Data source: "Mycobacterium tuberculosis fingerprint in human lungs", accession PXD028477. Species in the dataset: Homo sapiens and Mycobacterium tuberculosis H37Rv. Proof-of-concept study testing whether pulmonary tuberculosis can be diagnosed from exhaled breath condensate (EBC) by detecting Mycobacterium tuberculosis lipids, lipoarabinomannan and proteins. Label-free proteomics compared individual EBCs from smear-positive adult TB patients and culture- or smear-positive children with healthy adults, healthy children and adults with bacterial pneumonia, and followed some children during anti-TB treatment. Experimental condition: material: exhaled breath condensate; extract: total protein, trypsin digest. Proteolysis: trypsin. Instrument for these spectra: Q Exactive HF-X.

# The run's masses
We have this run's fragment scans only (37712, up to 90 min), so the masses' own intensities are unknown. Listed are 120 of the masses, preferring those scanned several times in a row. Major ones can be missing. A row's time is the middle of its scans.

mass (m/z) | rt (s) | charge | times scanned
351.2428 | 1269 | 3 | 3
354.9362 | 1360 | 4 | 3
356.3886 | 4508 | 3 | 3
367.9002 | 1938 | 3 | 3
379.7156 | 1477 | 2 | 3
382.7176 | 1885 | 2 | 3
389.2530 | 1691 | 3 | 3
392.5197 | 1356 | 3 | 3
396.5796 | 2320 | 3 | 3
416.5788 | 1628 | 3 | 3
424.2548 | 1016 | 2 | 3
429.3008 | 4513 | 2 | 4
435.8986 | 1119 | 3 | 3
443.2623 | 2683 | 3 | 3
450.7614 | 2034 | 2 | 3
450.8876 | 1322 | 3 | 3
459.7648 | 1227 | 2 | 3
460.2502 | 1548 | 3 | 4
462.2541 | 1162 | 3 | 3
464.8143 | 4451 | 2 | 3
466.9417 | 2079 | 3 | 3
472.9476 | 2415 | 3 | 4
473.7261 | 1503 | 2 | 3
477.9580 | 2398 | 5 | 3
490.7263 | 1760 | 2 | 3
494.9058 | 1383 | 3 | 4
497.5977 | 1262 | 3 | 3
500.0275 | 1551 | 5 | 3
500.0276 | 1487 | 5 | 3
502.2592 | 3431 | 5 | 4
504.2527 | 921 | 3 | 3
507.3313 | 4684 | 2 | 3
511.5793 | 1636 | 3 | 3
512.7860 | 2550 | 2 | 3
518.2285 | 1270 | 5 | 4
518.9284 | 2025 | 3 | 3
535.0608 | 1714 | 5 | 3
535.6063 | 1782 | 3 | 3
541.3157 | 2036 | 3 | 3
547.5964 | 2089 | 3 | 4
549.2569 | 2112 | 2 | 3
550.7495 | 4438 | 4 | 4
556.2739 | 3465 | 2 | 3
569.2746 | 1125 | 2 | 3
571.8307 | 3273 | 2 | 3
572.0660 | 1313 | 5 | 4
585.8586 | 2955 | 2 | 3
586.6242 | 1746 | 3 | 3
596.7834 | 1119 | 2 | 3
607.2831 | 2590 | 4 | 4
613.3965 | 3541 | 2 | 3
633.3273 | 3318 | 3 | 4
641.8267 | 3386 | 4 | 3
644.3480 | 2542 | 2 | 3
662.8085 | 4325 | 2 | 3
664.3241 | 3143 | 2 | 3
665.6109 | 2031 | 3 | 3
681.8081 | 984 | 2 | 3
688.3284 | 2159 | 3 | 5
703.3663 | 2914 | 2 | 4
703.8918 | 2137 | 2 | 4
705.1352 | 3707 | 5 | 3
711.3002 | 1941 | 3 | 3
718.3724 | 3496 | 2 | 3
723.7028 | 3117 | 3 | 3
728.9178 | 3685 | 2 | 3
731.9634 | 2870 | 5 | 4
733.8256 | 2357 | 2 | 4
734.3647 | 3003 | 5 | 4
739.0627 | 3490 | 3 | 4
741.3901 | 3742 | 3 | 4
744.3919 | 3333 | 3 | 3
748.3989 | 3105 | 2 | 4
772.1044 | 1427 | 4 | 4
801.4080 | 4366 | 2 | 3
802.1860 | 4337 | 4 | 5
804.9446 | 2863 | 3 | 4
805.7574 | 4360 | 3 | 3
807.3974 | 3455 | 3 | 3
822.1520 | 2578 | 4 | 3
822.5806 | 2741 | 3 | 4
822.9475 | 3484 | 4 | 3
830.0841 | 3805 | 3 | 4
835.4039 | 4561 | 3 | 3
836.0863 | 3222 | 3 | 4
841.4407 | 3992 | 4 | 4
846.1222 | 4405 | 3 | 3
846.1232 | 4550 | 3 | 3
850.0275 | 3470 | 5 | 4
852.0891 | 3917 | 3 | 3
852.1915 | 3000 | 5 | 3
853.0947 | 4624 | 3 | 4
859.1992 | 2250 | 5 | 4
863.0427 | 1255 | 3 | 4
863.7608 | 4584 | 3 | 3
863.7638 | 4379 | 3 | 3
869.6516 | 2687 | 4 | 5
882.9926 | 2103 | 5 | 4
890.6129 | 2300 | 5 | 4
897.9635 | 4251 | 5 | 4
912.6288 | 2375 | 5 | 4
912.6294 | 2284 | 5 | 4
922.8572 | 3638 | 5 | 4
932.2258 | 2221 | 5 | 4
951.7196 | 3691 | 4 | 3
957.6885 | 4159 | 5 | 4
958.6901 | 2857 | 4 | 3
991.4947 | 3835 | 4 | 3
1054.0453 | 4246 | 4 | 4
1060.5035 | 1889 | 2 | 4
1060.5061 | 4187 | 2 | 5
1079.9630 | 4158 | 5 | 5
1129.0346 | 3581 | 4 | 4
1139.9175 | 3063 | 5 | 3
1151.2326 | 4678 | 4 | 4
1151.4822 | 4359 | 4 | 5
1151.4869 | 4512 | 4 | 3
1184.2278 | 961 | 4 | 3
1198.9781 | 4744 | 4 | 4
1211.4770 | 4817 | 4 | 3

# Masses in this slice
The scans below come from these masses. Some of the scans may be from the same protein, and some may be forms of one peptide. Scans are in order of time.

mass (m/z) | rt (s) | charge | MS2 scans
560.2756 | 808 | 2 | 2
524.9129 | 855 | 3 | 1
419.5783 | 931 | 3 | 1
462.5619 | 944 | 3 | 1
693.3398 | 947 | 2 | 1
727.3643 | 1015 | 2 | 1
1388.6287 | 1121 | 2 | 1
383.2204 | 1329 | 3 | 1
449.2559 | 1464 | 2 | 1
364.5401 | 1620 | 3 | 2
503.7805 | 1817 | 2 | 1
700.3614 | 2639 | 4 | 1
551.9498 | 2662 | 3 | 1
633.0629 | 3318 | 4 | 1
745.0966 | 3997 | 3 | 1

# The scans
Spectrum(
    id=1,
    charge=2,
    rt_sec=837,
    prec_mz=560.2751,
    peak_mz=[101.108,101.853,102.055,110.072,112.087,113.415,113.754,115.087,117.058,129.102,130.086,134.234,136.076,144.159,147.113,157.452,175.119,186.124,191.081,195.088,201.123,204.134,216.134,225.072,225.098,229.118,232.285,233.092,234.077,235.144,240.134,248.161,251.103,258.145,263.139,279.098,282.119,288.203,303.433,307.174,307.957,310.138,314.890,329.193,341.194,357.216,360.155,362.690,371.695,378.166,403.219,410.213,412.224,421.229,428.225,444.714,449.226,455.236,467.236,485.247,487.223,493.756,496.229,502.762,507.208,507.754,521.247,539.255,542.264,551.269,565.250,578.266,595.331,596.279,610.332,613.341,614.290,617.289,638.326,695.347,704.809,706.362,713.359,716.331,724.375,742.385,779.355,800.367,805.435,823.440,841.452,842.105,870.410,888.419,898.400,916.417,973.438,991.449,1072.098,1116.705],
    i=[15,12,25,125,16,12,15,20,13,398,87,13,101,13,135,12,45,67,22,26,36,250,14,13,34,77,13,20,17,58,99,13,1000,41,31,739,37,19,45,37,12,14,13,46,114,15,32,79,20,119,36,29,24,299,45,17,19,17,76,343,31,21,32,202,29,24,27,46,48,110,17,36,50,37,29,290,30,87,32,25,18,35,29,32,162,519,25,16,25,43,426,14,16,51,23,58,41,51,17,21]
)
Likeliest peptide: DYVEKGSHGK (confident)
Fragment ions:
m/z 251.103: a_2+
m/z 279.098: b_2+
m/z 742.385: y_7+
m/z 841.452: y_8+
m/z 129.102: y_1-H2O+
m/z 485.247: y_5+
m/z 421.229: y_8++
m/z 613.341: y_6+
m/z 204.134: y_2+
m/z 502.762: y_9++
m/z 724.375: y_7-H2O+
m/z 147.113: y_1+
m/z 110.072: imm. H
m/z 378.166: b_3+
m/z 341.194: y_3+
m/z 551.269: prec-H2O++
m/z 136.076: imm. Y
m/z 240.134: internal-EK-H2O
m/z 617.289: b_5-H2O+
m/z 130.086: y_1-NH3+
m/z 362.690: y_7-H2O++
m/z 229.118: internal-VE
m/z 467.236: y_5-H2O+
m/z 186.124: y_2-H2O+
m/z 235.144: internal-YV-CO
m/z 916.417: b_8+
m/z 888.419: a_8+
m/z 595.331: y_6-H2O+
m/z 428.225: y_4+
m/z 823.440: y_8-H2O+
m/z 258.145: internal-EK
m/z 973.438: b_9+
m/z 282.119: internal-GSH
m/z 307.174: y_6++
m/z 201.123: internal-VE-CO
m/z 225.098: internal-SH
m/z 360.155: b_3-H2O+
m/z 487.223: b_9++
m/z 263.139: internal-YV
m/z 507.208: b_4+
m/z 410.213: y_4-H2O+
m/z 195.088: internal-HG
m/z 102.055: imm. E
m/z 779.355: b_7+
m/z 412.224: y_8-H2O++
m/z 898.400: b_8-H2O+
m/z 493.756: y_9-H2O++
m/z 371.695: y_7++
m/z 101.108: imm. K
m/z 357.216: internal-VEK

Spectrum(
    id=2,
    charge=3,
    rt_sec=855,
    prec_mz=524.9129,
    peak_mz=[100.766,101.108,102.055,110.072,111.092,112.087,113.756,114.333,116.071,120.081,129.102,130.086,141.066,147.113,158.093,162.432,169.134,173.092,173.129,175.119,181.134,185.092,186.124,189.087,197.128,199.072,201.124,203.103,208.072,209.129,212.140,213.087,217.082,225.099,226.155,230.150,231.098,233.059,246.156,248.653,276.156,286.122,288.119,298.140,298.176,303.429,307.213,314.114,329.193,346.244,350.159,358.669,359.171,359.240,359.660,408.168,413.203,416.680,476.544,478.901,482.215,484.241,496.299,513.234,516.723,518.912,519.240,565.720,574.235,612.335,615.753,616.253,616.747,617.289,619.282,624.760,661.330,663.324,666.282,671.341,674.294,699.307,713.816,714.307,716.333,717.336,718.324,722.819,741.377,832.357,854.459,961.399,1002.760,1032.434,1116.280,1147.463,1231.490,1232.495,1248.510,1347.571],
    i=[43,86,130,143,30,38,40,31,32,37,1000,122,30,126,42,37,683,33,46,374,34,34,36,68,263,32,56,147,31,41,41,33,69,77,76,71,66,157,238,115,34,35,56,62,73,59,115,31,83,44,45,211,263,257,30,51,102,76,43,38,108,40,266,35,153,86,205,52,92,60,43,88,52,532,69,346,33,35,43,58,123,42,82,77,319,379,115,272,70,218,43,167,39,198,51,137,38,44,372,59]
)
Likeliest peptide: KPVTDAENC(cys)HLAR (fairly confident)
Fragment ions:
m/z 169.134: internal-PV-CO
m/z 175.119: y_1+
m/z 1248.510: y_10+
m/z 624.760: y_10++
m/z 722.819: y_12++
m/z 496.299: y_4+
m/z 197.128: internal-PV
m/z 359.240: y_3+
m/z 246.156: y_2+
m/z 832.357: y_6+
m/z 519.240: prec-NH3+++
m/z 1032.434: y_8+
m/z 961.399: y_7+
m/z 516.723: y_8++
m/z 110.072: imm. H
m/z 1147.463: y_9+
m/z 102.055: imm. E
m/z 674.294: y_11++
m/z 248.653: y_4++
m/z 307.213: b_3-H2O+
m/z 482.215: y_12+++
m/z 413.203: internal-PVTD
m/z 574.235: y_9++
m/z 101.108: a_1+
m/z 518.912: prec-H2O+++
m/z 713.816: y_12-H2O++
m/z 714.307: y_12-NH3++
m/z 226.155: b_2+
m/z 416.680: y_6++
m/z 298.176: internal-PVT
m/z 741.377: b_7+
m/z 217.082: internal-TD
m/z 189.087: internal-TD-CO
m/z 612.335: b_6+
m/z 1347.571: y_11+
m/z 201.124: internal-VT
m/z 288.119: internal-TDA
m/z 565.720: y_9-NH3++
m/z 408.168: y_6-NH3++
m/z 173.129: internal-VT-CO
m/z 1232.495: y_10-NH3+ isotope
m/z 615.753: y_10-H2O++
m/z 158.093: y_1-NH3+
m/z 209.129: b_2-NH3+
m/z 484.241: internal-PVTDA
m/z 1231.490: y_10-NH3+
m/z 112.087: imm. R-NH3
m/z 199.072: internal-TD-H2O
m/z 359.660: y_5++

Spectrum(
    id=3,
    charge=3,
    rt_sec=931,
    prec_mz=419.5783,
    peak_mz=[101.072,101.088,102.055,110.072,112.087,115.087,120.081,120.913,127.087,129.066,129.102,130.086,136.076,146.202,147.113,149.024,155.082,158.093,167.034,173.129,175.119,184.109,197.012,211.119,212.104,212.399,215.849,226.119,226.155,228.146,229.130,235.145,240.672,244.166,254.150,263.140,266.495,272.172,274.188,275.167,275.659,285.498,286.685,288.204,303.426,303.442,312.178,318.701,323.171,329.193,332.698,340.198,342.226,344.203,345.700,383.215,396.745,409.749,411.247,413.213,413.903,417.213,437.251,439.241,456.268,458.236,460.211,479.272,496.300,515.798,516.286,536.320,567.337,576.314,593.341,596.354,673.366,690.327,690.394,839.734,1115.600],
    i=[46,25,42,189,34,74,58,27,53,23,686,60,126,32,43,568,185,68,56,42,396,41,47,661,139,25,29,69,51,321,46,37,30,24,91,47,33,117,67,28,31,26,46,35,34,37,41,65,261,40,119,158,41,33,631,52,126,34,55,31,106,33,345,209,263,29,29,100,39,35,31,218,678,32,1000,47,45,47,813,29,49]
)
Likeliest peptide: ARPNKPGVYVR (confident)
Fragment ions:
m/z 593.341: y_5+
m/z 690.394: y_6+
m/z 567.337: b_5+
m/z 211.119: b_2-NH3+
m/z 345.700: y_6++
m/z 175.119: y_1+
m/z 437.251: y_3+
m/z 228.146: b_2+
m/z 536.320: y_4+
m/z 439.241: b_4+
m/z 155.082: internal-PG
m/z 340.198: internal-PNK
m/z 212.104: internal-PN
m/z 136.076: imm. Y
m/z 332.698: b_6++
m/z 413.903: prec-NH3+++
m/z 254.150: internal-PGV
m/z 158.093: y_1-NH3+
m/z 274.188: y_2+
m/z 411.247: a_4+
m/z 127.087: internal-PG-CO
m/z 226.155: internal-KP
m/z 263.140: internal-VY
m/z 673.366: y_6-NH3+
m/z 184.109: internal-PN-CO
m/z 496.300: internal-RPNK
m/z 235.145: internal-VY-CO
m/z 409.749: y_7++
m/z 112.087: imm. R-NH3
m/z 417.213: internal-PGVY
m/z 576.314: y_5-NH3+
m/z 516.286: internal-PGVYV
m/z 275.659: b_5-NH3++
m/z 275.167: b_5-H2O++

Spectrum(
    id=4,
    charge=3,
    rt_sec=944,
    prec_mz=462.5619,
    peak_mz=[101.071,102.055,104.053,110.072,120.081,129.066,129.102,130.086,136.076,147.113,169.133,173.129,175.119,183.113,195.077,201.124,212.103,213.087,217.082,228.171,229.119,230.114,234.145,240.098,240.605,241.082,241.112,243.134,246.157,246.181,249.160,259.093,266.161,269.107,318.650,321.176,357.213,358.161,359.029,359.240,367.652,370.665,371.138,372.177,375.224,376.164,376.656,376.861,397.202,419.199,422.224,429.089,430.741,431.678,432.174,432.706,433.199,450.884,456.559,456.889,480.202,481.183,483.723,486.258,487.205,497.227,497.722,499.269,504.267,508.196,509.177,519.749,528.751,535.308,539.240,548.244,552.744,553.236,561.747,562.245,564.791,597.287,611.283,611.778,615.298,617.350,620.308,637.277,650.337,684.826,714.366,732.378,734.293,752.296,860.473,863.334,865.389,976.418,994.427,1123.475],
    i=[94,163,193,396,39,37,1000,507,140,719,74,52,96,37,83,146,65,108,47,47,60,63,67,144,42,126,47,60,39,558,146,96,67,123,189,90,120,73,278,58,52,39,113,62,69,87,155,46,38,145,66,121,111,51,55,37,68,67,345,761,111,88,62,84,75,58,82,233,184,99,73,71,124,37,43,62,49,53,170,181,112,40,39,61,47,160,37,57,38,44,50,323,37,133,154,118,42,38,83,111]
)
Likeliest peptide: QEMHKDLEEVK (confident)
Fragment ions:
m/z 129.102: y_1-H2O+
m/z 456.889: prec-NH3+++
m/z 147.113: y_1+
m/z 246.181: y_2+
m/z 130.086: y_1-NH3+
m/z 110.072: imm. H
m/z 456.559: prec-H2O+++
m/z 732.378: y_6+
m/z 499.269: y_8++
m/z 104.053: imm. M
m/z 318.650: b_5-H2O++
m/z 504.267: y_4+
m/z 562.245: b_9-NH3++
m/z 561.747: b_9-H2O++
m/z 102.055: imm. E
m/z 617.350: y_5+
m/z 376.656: b_6-NH3++
m/z 860.473: y_7+
m/z 201.124: internal-DL-CO
m/z 240.098: b_2-H2O+
m/z 241.082: b_2-NH3+
m/z 269.107: internal-MH
m/z 357.213: y_3-H2O+
m/z 371.138: b_3-H2O+
m/z 564.791: y_9++
m/z 1123.475: b_9-NH3+
m/z 430.741: y_7++
m/z 508.196: b_4-H2O+
m/z 259.093: internal-EE
m/z 101.071: a_1+
m/z 376.164: b_6-H2O++
m/z 486.258: y_4-H2O+
m/z 994.427: b_8-NH3+
m/z 497.722: b_8-NH3++
m/z 487.205: internal-DLEE
m/z 358.161: internal-DLE
m/z 509.177: b_4-NH3+
m/z 375.224: y_3+
m/z 433.199: b_7-NH3++
m/z 266.161: internal-HK
m/z 422.224: y_7-NH3++
m/z 230.114: a_2+
m/z 372.177: internal-LEE
m/z 611.778: b_10-NH3++
m/z 243.134: internal-LE
m/z 229.119: internal-DL
m/z 497.227: b_8-H2O++
m/z 637.277: b_5-NH3+
m/z 714.366: y_6-H2O+
m/z 241.112: internal-MH-CO
m/z 228.171: y_2-H2O+
m/z 376.861: y_9+++
m/z 865.389: b_7-NH3+
m/z 611.283: b_10-H2O++
m/z 397.202: internal-MHK
m/z 620.308: y_10-H2O++
m/z 432.706: b_7-H2O++

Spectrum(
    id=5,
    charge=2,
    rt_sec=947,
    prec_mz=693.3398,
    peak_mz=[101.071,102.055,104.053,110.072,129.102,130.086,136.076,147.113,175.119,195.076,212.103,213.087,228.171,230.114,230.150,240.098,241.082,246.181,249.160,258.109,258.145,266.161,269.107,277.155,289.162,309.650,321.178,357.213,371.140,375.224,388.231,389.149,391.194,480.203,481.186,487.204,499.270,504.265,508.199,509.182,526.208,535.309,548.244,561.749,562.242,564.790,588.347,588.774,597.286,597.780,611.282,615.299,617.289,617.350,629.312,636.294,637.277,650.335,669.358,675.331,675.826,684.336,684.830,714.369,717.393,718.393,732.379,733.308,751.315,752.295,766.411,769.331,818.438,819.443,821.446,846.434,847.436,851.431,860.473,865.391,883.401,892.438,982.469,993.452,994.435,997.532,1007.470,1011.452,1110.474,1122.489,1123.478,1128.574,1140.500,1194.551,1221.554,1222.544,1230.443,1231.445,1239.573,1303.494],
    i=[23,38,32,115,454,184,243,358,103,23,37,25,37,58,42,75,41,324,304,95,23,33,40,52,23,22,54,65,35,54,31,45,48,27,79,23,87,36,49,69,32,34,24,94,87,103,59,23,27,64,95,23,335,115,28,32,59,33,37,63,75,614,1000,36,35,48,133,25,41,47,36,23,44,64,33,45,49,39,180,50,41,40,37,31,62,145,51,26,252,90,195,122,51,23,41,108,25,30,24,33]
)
Same neutral mass as scan 4, in a different charge state and at about the same time. Shared peaks include scan 4's y_2+, y_3+, y_4+, y_5+, y_6+, y_7+, y_8++ and y_9++.
Likeliest peptide: QEMHKDLEEVK (confident)
Fragment ions:
m/z 684.830: prec-NH3++
m/z 684.336: prec-H2O++
m/z 129.102: y_1-H2O+
m/z 147.113: y_1+
m/z 246.181: y_2+
m/z 1123.478: b_9-NH3+
m/z 130.086: y_1-NH3+
m/z 860.473: y_7+
m/z 997.532: y_8+
m/z 732.379: y_6+
m/z 1128.574: y_9+
m/z 110.072: imm. H
m/z 617.350: y_5+
m/z 1222.544: b_10-NH3+
m/z 564.790: y_9++
m/z 258.109: b_2+
m/z 611.282: b_10-H2O++
m/z 561.749: b_9-H2O++
m/z 1122.489: b_9-H2O+
m/z 562.242: b_9-NH3++
m/z 499.270: y_8++
m/z 240.098: b_2-H2O+
m/z 509.182: b_4-NH3+
m/z 357.213: y_3-H2O+
m/z 994.435: b_8-NH3+
m/z 637.277: b_5-NH3+
m/z 230.114: a_2+
m/z 375.224: y_3+
m/z 1140.500: b_9+
m/z 865.391: b_7-NH3+
m/z 508.199: b_4-H2O+
m/z 389.149: b_3+
m/z 1221.554: b_10-H2O+
m/z 751.315: b_6-H2O+
m/z 241.082: b_2-NH3+
m/z 269.107: internal-MH
m/z 102.055: imm. E
m/z 228.171: y_2-H2O+
m/z 714.369: y_6-H2O+
m/z 504.265: y_4+
m/z 371.140: b_3-H2O+
m/z 266.161: internal-HK
m/z 526.208: b_4+
m/z 636.294: b_5-H2O+
m/z 104.053: imm. M
m/z 993.452: b_8-H2O+
m/z 629.312: y_10++
m/z 1011.452: b_8+
m/z 1239.573: b_10+
m/z 769.331: b_6+
m/z 101.071: a_1+
m/z 487.204: internal-DLEE

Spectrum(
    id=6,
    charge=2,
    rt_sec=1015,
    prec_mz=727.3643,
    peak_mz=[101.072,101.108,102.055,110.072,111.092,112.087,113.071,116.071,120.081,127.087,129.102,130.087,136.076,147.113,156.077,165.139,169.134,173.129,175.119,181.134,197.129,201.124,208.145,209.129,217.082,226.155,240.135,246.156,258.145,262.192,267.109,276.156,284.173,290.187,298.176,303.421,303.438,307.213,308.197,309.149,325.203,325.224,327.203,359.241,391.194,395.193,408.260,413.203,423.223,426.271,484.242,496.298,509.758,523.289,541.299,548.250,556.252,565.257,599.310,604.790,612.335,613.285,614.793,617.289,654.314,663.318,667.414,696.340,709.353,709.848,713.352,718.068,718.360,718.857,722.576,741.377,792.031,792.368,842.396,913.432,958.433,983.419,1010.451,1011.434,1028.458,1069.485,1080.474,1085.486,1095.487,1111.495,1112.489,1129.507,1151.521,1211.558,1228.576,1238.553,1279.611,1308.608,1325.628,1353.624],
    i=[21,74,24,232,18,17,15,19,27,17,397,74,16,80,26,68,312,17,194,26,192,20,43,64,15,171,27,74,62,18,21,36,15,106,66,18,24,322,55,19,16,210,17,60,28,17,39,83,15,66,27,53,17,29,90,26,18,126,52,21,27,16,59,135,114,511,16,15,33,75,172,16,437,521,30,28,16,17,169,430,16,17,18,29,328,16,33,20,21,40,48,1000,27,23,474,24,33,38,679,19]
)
Relative to scan 2, the neutral mass is about 119.00 Da lighter. Shared peaks include scan 2's b_2+, b_6+, b_7+, y_1+, y_2+, y_3+ and y_4+. Shifted by that mass: scan 2's y_6+ to 713.352, y_7+ to 842.396, y_8+ to 913.432, y_9+ to 1028.458, y_10+ to 1129.507.
Likeliest peptide: KPVTDAENCHLAR (confident)
Fragment ions:
m/z 1129.507: y_10+
m/z 1325.628: y_12+
m/z 718.857: prec-NH3++
m/z 663.318: y_12++
m/z 1228.576: y_11+
m/z 718.360: prec-H2O++
m/z 913.432: y_8+
m/z 1028.458: y_9+
m/z 307.213: b_3-H2O+
m/z 169.134: internal-PV-CO
m/z 110.072: imm. H
m/z 325.224: b_3+
m/z 175.119: y_1+
m/z 197.129: internal-PV
m/z 713.352: y_6+
m/z 226.155: b_2+
m/z 842.396: y_7+
m/z 565.257: y_10++
m/z 654.314: y_12-H2O++
m/z 541.299: b_5+
m/z 413.203: internal-PVTD
m/z 246.156: y_2+
m/z 101.108: a_1+
m/z 426.271: b_4+
m/z 298.176: internal-PVT
m/z 209.129: b_2-NH3+
m/z 359.241: y_3+
m/z 614.793: y_11++
m/z 308.197: b_3-NH3+
m/z 496.298: y_4+
m/z 599.310: y_5+
m/z 1112.489: y_10-NH3+
m/z 208.145: b_2-H2O+
m/z 1111.495: y_10-H2O+
m/z 408.260: b_4-H2O+
m/z 1308.608: y_12-NH3+
m/z 1279.611: b_12+
m/z 1011.434: y_9-NH3+
m/z 523.289: b_5-H2O+
m/z 741.377: b_7+
m/z 612.335: b_6+
m/z 484.242: internal-PVTDA
m/z 548.250: b_10++
m/z 102.055: imm. E
m/z 1211.558: y_11-NH3+
m/z 604.790: b_11++
m/z 1095.487: b_10+
m/z 201.124: internal-VT
m/z 556.252: y_10-H2O++
m/z 1010.451: y_9-H2O+
m/z 173.129: internal-VT-CO
m/z 112.087: imm. R-NH3
m/z 958.433: b_9+
m/z 613.285: internal-PVTDAE
m/z 217.082: internal-TD

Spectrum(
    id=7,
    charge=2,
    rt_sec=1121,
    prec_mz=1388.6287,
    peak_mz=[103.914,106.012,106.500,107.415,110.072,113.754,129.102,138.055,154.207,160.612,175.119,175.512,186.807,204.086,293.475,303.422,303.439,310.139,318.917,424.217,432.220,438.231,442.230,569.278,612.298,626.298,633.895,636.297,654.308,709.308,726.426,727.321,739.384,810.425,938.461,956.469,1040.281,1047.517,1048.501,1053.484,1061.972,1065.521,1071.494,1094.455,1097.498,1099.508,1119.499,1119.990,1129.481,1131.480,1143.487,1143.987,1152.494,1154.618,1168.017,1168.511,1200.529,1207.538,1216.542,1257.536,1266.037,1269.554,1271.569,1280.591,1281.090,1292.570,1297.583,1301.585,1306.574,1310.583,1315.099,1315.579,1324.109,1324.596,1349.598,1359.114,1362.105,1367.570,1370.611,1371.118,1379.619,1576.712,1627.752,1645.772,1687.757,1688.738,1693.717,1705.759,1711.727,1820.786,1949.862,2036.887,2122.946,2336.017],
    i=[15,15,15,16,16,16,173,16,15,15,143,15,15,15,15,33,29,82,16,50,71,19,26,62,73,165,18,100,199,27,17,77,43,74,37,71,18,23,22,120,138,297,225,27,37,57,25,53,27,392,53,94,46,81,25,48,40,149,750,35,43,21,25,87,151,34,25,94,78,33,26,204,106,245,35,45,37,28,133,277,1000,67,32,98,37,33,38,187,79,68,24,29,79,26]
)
Likeliest peptide: ESKPPDSSKDECM(ox)VKWCAIGHQER (confident)
Fragment ions:
m/z 1379.619: prec-H2O++
m/z 1216.542: y_21++
m/z 1071.494: b_10+
m/z 654.308: b_6+
m/z 1705.759: y_14+
m/z 626.298: y_5+
m/z 1281.090: y_22++ isotope
m/z 1207.538: y_21-H2O++
m/z 175.119: y_1+
m/z 1061.972: y_18++
m/z 1053.484: b_10-H2O+
m/z 1324.109: y_23++
m/z 636.297: b_6-H2O+
m/z 1280.591: y_22++
m/z 310.139: internal-PPD
m/z 2122.946: y_18+
m/z 810.425: y_7+
m/z 612.298: internal-PPDSSK
m/z 956.469: b_9+
m/z 432.220: y_3+
m/z 1820.786: y_15+
m/z 1576.712: y_13+
m/z 569.278: y_4+
m/z 1099.508: y_9+
m/z 424.217: b_4-H2O+
m/z 1168.511: y_20++ isotope
m/z 739.384: y_6+
m/z 1200.529: b_11+
m/z 938.461: b_9-H2O+
m/z 1687.757: y_14-H2O+
m/z 1292.570: b_23-H2O++
m/z 1688.738: y_14-NH3+
m/z 442.230: b_4+
m/z 1315.099: y_23-H2O++
m/z 1168.017: y_20++
m/z 1119.499: y_19++
m/z 438.231: internal-KPPD
m/z 110.072: imm. H

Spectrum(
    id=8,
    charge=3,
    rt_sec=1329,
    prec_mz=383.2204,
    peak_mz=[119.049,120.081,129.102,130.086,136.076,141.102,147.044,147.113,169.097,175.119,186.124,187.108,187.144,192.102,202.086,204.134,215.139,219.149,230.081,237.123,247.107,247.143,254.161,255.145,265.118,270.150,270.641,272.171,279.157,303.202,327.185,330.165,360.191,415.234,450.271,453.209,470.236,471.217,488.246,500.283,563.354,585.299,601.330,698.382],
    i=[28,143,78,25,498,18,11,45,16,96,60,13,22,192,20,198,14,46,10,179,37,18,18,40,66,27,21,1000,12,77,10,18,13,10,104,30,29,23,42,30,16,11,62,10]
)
Likeliest peptide: NTK(cam)SPLFVGK (tentative) or (cam)-NTKSPLFVGK (doubtful)
Fragment ions for the leading candidate:
m/z 204.134: y_2+
m/z 120.081: imm. F
m/z 450.271: y_4+
m/z 129.102: y_1-H2O+
m/z 303.202: y_3+
m/z 186.124: y_2-H2O+
m/z 147.113: y_1+
m/z 488.246: b_4+
m/z 470.236: b_4-H2O+
m/z 130.086: y_1-NH3+
m/z 471.217: b_4-NH3+
m/z 563.354: y_5+
m/z 187.108: y_2-NH3+
m/z 585.299: b_5+
m/z 698.382: b_6+

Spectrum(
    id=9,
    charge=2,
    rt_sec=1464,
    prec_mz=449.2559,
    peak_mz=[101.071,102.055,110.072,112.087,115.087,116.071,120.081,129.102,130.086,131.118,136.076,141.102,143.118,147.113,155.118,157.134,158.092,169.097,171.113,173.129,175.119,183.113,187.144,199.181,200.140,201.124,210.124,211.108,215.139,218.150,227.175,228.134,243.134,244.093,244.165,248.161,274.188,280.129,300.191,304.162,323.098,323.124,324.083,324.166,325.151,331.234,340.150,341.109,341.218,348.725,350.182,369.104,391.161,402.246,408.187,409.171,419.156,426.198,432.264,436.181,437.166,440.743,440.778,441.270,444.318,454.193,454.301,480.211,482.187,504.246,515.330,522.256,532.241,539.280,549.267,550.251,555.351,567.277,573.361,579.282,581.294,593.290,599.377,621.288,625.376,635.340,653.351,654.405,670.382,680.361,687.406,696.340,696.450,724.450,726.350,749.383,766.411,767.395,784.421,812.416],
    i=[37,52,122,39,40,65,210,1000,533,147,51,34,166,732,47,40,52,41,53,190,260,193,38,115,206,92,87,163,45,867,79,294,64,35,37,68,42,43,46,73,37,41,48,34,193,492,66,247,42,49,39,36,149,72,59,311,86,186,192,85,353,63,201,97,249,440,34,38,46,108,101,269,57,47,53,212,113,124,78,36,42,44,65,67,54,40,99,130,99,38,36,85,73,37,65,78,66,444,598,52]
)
Likeliest peptide: LNN(-nh3)ELLAK (leaning)
Fragment ions:
m/z 129.102: y_1-H2O+
m/z 218.150: y_2+
m/z 147.113: y_1+
m/z 784.421: y_7+
m/z 130.086: y_1-NH3+
m/z 331.234: y_3+
m/z 767.395: y_7-NH3+
m/z 454.193: b_4+
m/z 437.166: b_4-NH3+
m/z 228.134: b_2+
m/z 444.318: y_4+
m/z 341.109: internal-NN(-nh3)E
m/z 550.251: b_5-NH3+
m/z 200.140: a_2+
m/z 325.151: b_3+
m/z 426.198: a_4+
m/z 211.108: b_2-NH3+
m/z 567.277: b_5+
m/z 199.181: internal-LL-CO
m/z 555.351: y_5-H2O+
m/z 670.382: y_6+
m/z 653.351: y_6-NH3+
m/z 201.124: y_2-NH3+
m/z 210.124: b_2-H2O+
m/z 436.181: b_4-H2O+
m/z 227.175: internal-LL
m/z 573.361: y_5+
m/z 340.150: internal-N(-nh3)EL
m/z 766.411: y_7-H2O+
m/z 243.134: internal-EL
m/z 440.743: prec-NH3++
m/z 549.267: b_5-H2O+
m/z 102.055: imm. E
m/z 539.280: a_5+
m/z 215.139: internal-EL-CO
m/z 680.361: b_6+
m/z 323.098: internal-NN(-nh3)E-H2O

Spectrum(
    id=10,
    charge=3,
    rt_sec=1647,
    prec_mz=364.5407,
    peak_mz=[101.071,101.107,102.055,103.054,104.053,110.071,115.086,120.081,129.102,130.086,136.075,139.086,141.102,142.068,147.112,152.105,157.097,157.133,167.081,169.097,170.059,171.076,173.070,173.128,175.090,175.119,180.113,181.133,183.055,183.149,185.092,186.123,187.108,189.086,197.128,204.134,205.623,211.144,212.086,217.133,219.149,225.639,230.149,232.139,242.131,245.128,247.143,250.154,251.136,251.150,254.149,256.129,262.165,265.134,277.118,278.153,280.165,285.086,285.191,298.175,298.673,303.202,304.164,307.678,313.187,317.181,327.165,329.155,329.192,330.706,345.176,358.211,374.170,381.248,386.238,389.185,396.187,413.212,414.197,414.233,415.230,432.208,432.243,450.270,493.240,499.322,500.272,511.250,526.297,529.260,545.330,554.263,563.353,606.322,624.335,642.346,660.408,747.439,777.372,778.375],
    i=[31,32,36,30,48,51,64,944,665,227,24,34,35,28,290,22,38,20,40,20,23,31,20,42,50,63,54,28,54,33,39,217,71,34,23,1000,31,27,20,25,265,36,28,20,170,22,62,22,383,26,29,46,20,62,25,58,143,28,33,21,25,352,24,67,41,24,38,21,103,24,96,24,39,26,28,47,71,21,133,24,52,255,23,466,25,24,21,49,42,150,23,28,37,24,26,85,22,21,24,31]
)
Likeliest peptide: N(deam)TKSPLFVGK (confident)
Fragment ions:
m/z 204.134: y_2+
m/z 120.081: imm. F
m/z 129.102: y_1-H2O+
m/z 450.270: y_4+
m/z 303.202: y_3+
m/z 147.112: y_1+
m/z 219.149: internal-FV-CO
m/z 432.208: b_4+
m/z 130.086: y_1-NH3+
m/z 186.123: y_2-H2O+
m/z 529.260: b_5+
m/z 280.165: internal-SPL-H2O
m/z 414.197: b_4-H2O+
m/z 345.176: b_3+
m/z 642.346: b_6+
m/z 187.108: y_2-NH3+
m/z 247.143: internal-FV
m/z 265.134: b_5++
m/z 511.250: b_5-H2O+
m/z 256.129: b_5-H2O++
m/z 313.187: internal-KSP
m/z 167.081: internal-SP-H2O
m/z 185.092: internal-SP
m/z 327.165: b_3-H2O+
m/z 157.097: internal-VG
m/z 563.353: y_5+
m/z 225.639: y_4++
m/z 189.086: a_2+
m/z 285.191: y_3-H2O+
m/z 183.149: internal-PL-CO
m/z 101.107: imm. K
m/z 230.149: internal-TK
m/z 211.144: internal-PL
m/z 624.335: b_6-H2O+
m/z 414.233: internal-TKSP
m/z 358.211: internal-PLF
m/z 304.164: internal-FVG
m/z 317.181: a_3+
m/z 330.706: y_6++
m/z 152.105: y_3++
m/z 660.408: y_6+
m/z 747.439: y_7+
m/z 298.175: internal-SPL

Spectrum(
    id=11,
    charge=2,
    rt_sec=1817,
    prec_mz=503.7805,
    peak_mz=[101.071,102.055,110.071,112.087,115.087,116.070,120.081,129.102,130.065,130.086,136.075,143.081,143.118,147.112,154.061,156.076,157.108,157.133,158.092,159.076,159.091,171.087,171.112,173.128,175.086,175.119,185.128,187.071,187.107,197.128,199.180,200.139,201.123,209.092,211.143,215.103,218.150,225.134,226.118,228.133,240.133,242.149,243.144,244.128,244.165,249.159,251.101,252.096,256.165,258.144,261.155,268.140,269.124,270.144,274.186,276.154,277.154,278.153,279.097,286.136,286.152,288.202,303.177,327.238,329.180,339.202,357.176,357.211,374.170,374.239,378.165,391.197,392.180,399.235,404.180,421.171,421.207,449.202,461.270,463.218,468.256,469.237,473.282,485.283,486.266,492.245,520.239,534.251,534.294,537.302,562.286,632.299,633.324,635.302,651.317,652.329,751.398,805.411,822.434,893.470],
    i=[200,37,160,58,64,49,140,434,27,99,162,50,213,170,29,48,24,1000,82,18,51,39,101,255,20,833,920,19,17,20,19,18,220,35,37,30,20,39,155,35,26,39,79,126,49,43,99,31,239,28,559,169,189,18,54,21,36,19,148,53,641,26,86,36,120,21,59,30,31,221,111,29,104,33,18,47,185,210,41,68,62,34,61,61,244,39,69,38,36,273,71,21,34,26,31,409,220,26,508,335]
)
Likeliest peptide: LAAVDYINK (confident)
Fragment ions:
m/z 157.133: a_2+
m/z 185.128: b_2+
m/z 261.155: y_2+
m/z 822.434: y_7+
m/z 129.102: y_1-H2O+
m/z 652.329: y_5+
m/z 893.470: y_8+
m/z 537.302: y_4+
m/z 256.165: b_3+
m/z 374.239: y_3+
m/z 751.398: y_6+
m/z 143.118: internal-AV-CO
m/z 449.202: internal-AVDY
m/z 147.112: y_1+
m/z 136.075: imm. Y
m/z 279.097: internal-DY
m/z 244.128: y_2-NH3+
m/z 378.165: internal-VDY
m/z 392.180: internal-DYI
m/z 171.112: internal-AV
m/z 130.086: y_1-NH3+
m/z 251.101: internal-DY-CO
m/z 243.144: y_2-H2O+
m/z 115.087: internal-AA-CO
m/z 357.176: internal-AAVD
m/z 143.081: internal-AA
m/z 249.159: internal-YI-CO
m/z 242.149: internal-AAV
m/z 277.154: internal-YI
m/z 228.133: internal-IN
m/z 633.324: b_6+
m/z 215.103: internal-VD
m/z 357.211: y_3-NH3+
m/z 391.197: internal-YIN
m/z 805.411: y_7-NH3+
m/z 635.302: y_5-NH3+
m/z 200.139: internal-IN-CO
m/z 187.107: internal-VD-CO

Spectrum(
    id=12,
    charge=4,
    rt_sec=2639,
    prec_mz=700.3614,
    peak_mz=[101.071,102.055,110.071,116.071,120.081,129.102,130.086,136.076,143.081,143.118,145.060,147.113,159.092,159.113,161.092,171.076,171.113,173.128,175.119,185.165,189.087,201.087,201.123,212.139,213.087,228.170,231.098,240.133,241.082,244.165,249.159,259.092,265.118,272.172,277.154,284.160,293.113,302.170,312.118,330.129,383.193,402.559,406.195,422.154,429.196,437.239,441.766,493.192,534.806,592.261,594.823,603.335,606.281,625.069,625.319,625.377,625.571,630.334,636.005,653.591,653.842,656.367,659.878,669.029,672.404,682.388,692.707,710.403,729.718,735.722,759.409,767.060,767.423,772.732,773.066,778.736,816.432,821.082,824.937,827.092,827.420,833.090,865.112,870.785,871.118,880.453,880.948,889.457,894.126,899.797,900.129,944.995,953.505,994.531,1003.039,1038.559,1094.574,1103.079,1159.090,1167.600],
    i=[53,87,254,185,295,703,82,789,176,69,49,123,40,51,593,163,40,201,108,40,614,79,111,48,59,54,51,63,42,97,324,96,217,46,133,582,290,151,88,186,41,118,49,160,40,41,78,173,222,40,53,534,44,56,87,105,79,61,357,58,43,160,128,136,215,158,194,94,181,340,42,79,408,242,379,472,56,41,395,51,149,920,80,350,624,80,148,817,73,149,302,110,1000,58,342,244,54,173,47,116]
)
Likeliest peptide: TSLYEEAVKEDNTIHWTRPQKPR (confident)
Fragment ions:
m/z 953.505: y_15++
m/z 833.090: y_20+++
m/z 889.457: y_14++
m/z 136.076: imm. Y
m/z 871.118: y_21+++ isotope
m/z 189.087: b_2+
m/z 161.092: a_2+
m/z 284.160: b_3-H2O+
m/z 603.335: y_9++
m/z 778.736: y_19+++
m/z 767.423: y_12++
m/z 824.937: y_13++
m/z 636.005: y_15+++
m/z 870.785: y_21+++
m/z 1003.039: y_16++
m/z 735.722: y_18+++
m/z 249.159: internal-LY-CO
m/z 900.129: y_22+++ isotope
m/z 293.113: internal-YE
m/z 110.071: imm. H
m/z 1038.559: y_17++
m/z 534.806: y_8++
m/z 265.118: internal-YE-CO
m/z 173.128: internal-SL-CO
m/z 692.707: y_17+++
m/z 330.129: internal-EEA
m/z 1103.079: y_18++
m/z 493.192: internal-YEEA
m/z 171.076: b_2-H2O+
m/z 422.154: internal-YEE
m/z 302.170: b_3+
m/z 899.797: y_22+++
m/z 880.948: y_14-NH3++
m/z 669.029: y_16+++
m/z 277.154: internal-LY
m/z 659.878: y_10++
m/z 402.559: y_9+++
m/z 1167.600: y_19++
m/z 201.123: internal-SL
m/z 944.995: y_15-NH3++
m/z 175.119: y_1+
m/z 625.377: y_5+
m/z 259.092: internal-EE
m/z 710.403: y_11++
m/z 312.118: internal-EEA-H2O
m/z 102.055: imm. E
m/z 625.319: y_20++++ isotope
m/z 880.453: y_14-H2O++
m/z 201.087: internal-EA
m/z 625.571: y_20++++ 2nd isotope
m/z 441.766: y_7++
m/z 143.118: internal-AV-CO
m/z 994.531: y_16-NH3++
m/z 625.069: y_20++++
m/z 1094.574: y_18-NH3++
m/z 228.170: internal-VK
m/z 101.071: imm. Q
m/z 594.823: y_9-NH3++
m/z 231.098: internal-EE-CO
m/z 406.195: internal-LYE
m/z 1159.090: y_19-NH3++
m/z 272.172: y_2+
m/z 241.082: internal-EE-H2O
m/z 171.113: internal-AV
m/z 429.196: internal-EEAV
m/z 159.092: imm. W

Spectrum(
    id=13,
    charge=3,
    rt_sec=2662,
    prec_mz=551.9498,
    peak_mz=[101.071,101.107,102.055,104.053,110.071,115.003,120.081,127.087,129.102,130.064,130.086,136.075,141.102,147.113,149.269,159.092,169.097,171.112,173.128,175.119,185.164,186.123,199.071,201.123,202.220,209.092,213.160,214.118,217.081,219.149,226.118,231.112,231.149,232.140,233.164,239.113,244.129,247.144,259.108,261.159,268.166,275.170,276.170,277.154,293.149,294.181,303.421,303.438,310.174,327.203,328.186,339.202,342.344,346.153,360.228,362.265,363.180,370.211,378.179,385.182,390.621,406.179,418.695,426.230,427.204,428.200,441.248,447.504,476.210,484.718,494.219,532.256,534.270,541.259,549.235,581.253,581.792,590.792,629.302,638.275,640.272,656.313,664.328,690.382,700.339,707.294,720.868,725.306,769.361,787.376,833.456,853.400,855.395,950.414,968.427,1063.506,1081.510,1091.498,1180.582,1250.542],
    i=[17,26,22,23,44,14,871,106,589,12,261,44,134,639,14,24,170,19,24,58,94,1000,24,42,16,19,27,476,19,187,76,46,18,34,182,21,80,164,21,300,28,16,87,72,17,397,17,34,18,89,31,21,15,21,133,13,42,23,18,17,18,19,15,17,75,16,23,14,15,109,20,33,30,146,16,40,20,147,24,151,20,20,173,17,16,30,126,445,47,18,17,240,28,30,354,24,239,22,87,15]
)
Likeliest peptide: NVIFVIDKSGSMMGR (fairly confident)
Fragment ions:
m/z 186.123: a_2+
m/z 120.081: imm. F
m/z 214.118: b_2+
m/z 725.306: y_7+
m/z 968.427: y_9+
m/z 261.159: internal-IF
m/z 853.400: y_8+
m/z 1081.510: y_10+
m/z 219.149: internal-FV-CO
m/z 233.164: internal-IF-CO
m/z 664.328: y_12++
m/z 247.144: internal-FV
m/z 638.275: y_6+
m/z 590.792: y_11++
m/z 541.259: y_10++
m/z 360.228: internal-VIF
m/z 720.868: y_13++
m/z 484.718: y_9++
m/z 185.164: internal-VI-CO
m/z 327.203: b_3+
m/z 1180.582: y_11+
m/z 244.129: internal-DK
m/z 427.204: y_8++
m/z 175.119: y_1+
m/z 363.180: y_3+
m/z 581.253: y_5+
m/z 232.140: y_2+
m/z 532.256: y_10-H2O++
m/z 328.186: internal-VID
m/z 950.414: y_9-H2O+
m/z 707.294: y_7-H2O+
m/z 213.160: internal-VI
m/z 101.107: imm. K
m/z 1063.506: y_10-H2O+
m/z 104.053: imm. M
m/z 346.153: y_3-NH3+
m/z 581.792: y_11-H2O++
m/z 494.219: y_4+
m/z 310.174: b_3-NH3+
m/z 476.210: y_4-H2O+
m/z 418.695: y_8-NH3++

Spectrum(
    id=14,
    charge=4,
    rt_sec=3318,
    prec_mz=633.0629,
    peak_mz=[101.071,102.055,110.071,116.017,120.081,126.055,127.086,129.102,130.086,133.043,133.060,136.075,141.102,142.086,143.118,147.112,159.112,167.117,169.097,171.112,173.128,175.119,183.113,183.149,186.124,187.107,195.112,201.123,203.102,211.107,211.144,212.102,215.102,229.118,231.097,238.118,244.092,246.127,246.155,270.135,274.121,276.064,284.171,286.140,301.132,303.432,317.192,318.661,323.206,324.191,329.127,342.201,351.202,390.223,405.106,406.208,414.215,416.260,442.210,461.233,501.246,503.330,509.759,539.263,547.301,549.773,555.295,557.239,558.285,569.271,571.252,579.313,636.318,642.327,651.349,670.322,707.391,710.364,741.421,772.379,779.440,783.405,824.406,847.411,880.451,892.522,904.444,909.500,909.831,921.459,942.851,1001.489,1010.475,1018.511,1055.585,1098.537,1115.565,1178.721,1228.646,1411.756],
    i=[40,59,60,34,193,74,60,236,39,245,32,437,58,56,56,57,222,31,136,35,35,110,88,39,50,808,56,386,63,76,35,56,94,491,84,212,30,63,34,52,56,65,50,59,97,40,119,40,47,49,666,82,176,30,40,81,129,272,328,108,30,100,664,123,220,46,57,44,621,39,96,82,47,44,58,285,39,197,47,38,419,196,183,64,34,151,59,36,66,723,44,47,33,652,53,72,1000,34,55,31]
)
Likeliest peptide: DVC(cam)DEGNTKVLDQYIFELSRK (fairly confident)
Fragment ions:
m/z 187.107: a_2+
m/z 136.075: imm. Y
m/z 779.440: y_6+
m/z 133.043: imm. C(cam)
m/z 129.102: y_1-H2O+
m/z 120.081: imm. F
m/z 892.522: y_7+
m/z 503.330: y_4+
m/z 215.102: b_2+
m/z 102.055: imm. E
m/z 147.112: y_1+
m/z 1055.585: y_8+
m/z 101.071: imm. Q
m/z 130.086: y_1-NH3+
m/z 772.379: y_19+++
m/z 1411.756: y_11+
m/z 390.223: y_6++
Probable second peptide in the scan: EVIPAC(cam)LPPPNYMVAAR, 3+, precursor 633.32. Ions: y_1+ 175.119, b_2+ 229.118, y_2+ 246.155, y_3+ 317.192, b_3+ 342.201, y_4+ 416.260, y_5+ 547.301, b_6+ 670.322, y_6+ 710.364, b_7+ 783.405, y_7+ 824.406, b_8+ 880.451, y_8+ 921.459, y_9+ 1018.511, y_10+ 1115.565, y_11+ 1228.646

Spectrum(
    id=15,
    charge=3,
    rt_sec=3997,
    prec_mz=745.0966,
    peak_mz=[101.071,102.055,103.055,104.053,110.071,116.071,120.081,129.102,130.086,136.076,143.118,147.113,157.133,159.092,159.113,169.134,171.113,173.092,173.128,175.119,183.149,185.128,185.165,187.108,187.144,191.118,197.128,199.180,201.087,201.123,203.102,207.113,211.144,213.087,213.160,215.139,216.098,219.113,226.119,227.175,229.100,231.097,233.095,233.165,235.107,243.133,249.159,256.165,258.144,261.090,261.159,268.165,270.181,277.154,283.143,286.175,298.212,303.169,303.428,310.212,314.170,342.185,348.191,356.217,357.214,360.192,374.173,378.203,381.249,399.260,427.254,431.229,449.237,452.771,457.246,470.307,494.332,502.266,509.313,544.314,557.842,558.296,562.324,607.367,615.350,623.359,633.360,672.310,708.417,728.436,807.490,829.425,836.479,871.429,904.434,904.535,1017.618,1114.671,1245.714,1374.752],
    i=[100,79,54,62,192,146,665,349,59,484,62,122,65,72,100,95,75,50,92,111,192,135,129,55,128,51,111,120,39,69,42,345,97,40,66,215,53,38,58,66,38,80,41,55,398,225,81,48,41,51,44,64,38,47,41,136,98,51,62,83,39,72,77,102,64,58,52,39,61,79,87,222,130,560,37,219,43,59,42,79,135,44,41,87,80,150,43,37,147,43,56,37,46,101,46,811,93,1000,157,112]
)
Likeliest peptide: AYITIALLEMPLPVTHPVVR (confident)
Fragment ions:
m/z 1114.671: y_10+
m/z 904.535: y_8+
m/z 452.771: y_8++
m/z 136.076: imm. Y
m/z 235.107: b_2+
m/z 207.113: a_2+
m/z 243.133: internal-LE
m/z 431.229: b_4-H2O+
m/z 470.307: y_4+
m/z 215.139: internal-IT
m/z 110.071: imm. H
m/z 183.149: internal-PL-CO
m/z 1245.714: y_11+
m/z 623.359: y_11++
m/z 708.417: y_6+
m/z 286.175: internal-TIA
m/z 185.128: internal-IA
m/z 557.842: y_10++
m/z 449.237: b_4+
m/z 187.144: internal-IT-CO
m/z 199.180: internal-LL-CO
m/z 1374.752: y_12+
m/z 197.128: internal-PV
m/z 175.119: y_1+
m/z 356.217: internal-LLE
m/z 298.212: internal-IAL
m/z 211.144: internal-PL
m/z 169.134: internal-PV-CO
m/z 1017.618: y_9+
m/z 173.128: internal-VT-CO
m/z 607.367: y_5+
m/z 427.254: internal-ALLE
m/z 310.212: internal-LPV
m/z 249.159: internal-YI-CO
m/z 615.350: b_6-H2O+
m/z 399.260: internal-ITIA
m/z 544.314: b_5-H2O+
m/z 102.055: imm. E
m/z 348.191: b_3+
m/z 342.185: internal-MPL
m/z 201.123: internal-VT
m/z 227.175: internal-LL
m/z 157.133: internal-IA-CO
m/z 268.165: internal-TIA-H2O
m/z 104.053: imm. M
m/z 360.192: internal-YIT-H2O
m/z 807.490: y_7+
m/z 374.173: internal-LEM
m/z 261.090: internal-EM
m/z 277.154: internal-YI
m/z 836.479: y_15++
m/z 728.436: b_7-H2O+
m/z 633.360: b_6+
m/z 509.313: y_9++
m/z 233.095: internal-EM-CO
m/z 562.324: b_5+
m/z 378.203: internal-YIT
m/z 229.100: internal-MP

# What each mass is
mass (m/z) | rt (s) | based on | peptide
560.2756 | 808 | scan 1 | DYVEKGSHGK
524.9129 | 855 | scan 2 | KPVTDAENC(cys)HLAR
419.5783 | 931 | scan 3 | ARPNKPGVYVR
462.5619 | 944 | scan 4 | QEMHKDLEEVK
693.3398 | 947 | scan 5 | QEMHKDLEEVK
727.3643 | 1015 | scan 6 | KPVTDAENCHLAR
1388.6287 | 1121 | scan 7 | ESKPPDSSKDECM(ox)VKWCAIGHQER
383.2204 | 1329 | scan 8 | NTK(cam)SPLFVGK (uncertain)
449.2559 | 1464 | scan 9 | LNN(-nh3)ELLAK (uncertain)
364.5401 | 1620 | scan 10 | N(deam)TKSPLFVGK
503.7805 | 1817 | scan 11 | LAAVDYINK
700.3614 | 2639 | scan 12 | TSLYEEAVKEDNTIHWTRPQKPR
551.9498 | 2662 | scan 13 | NVIFVIDKSGSMMGR
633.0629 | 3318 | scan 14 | DVC(cam)DEGNTKVLDQYIFELSRK
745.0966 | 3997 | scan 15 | AYITIALLEMPLPVTHPVVR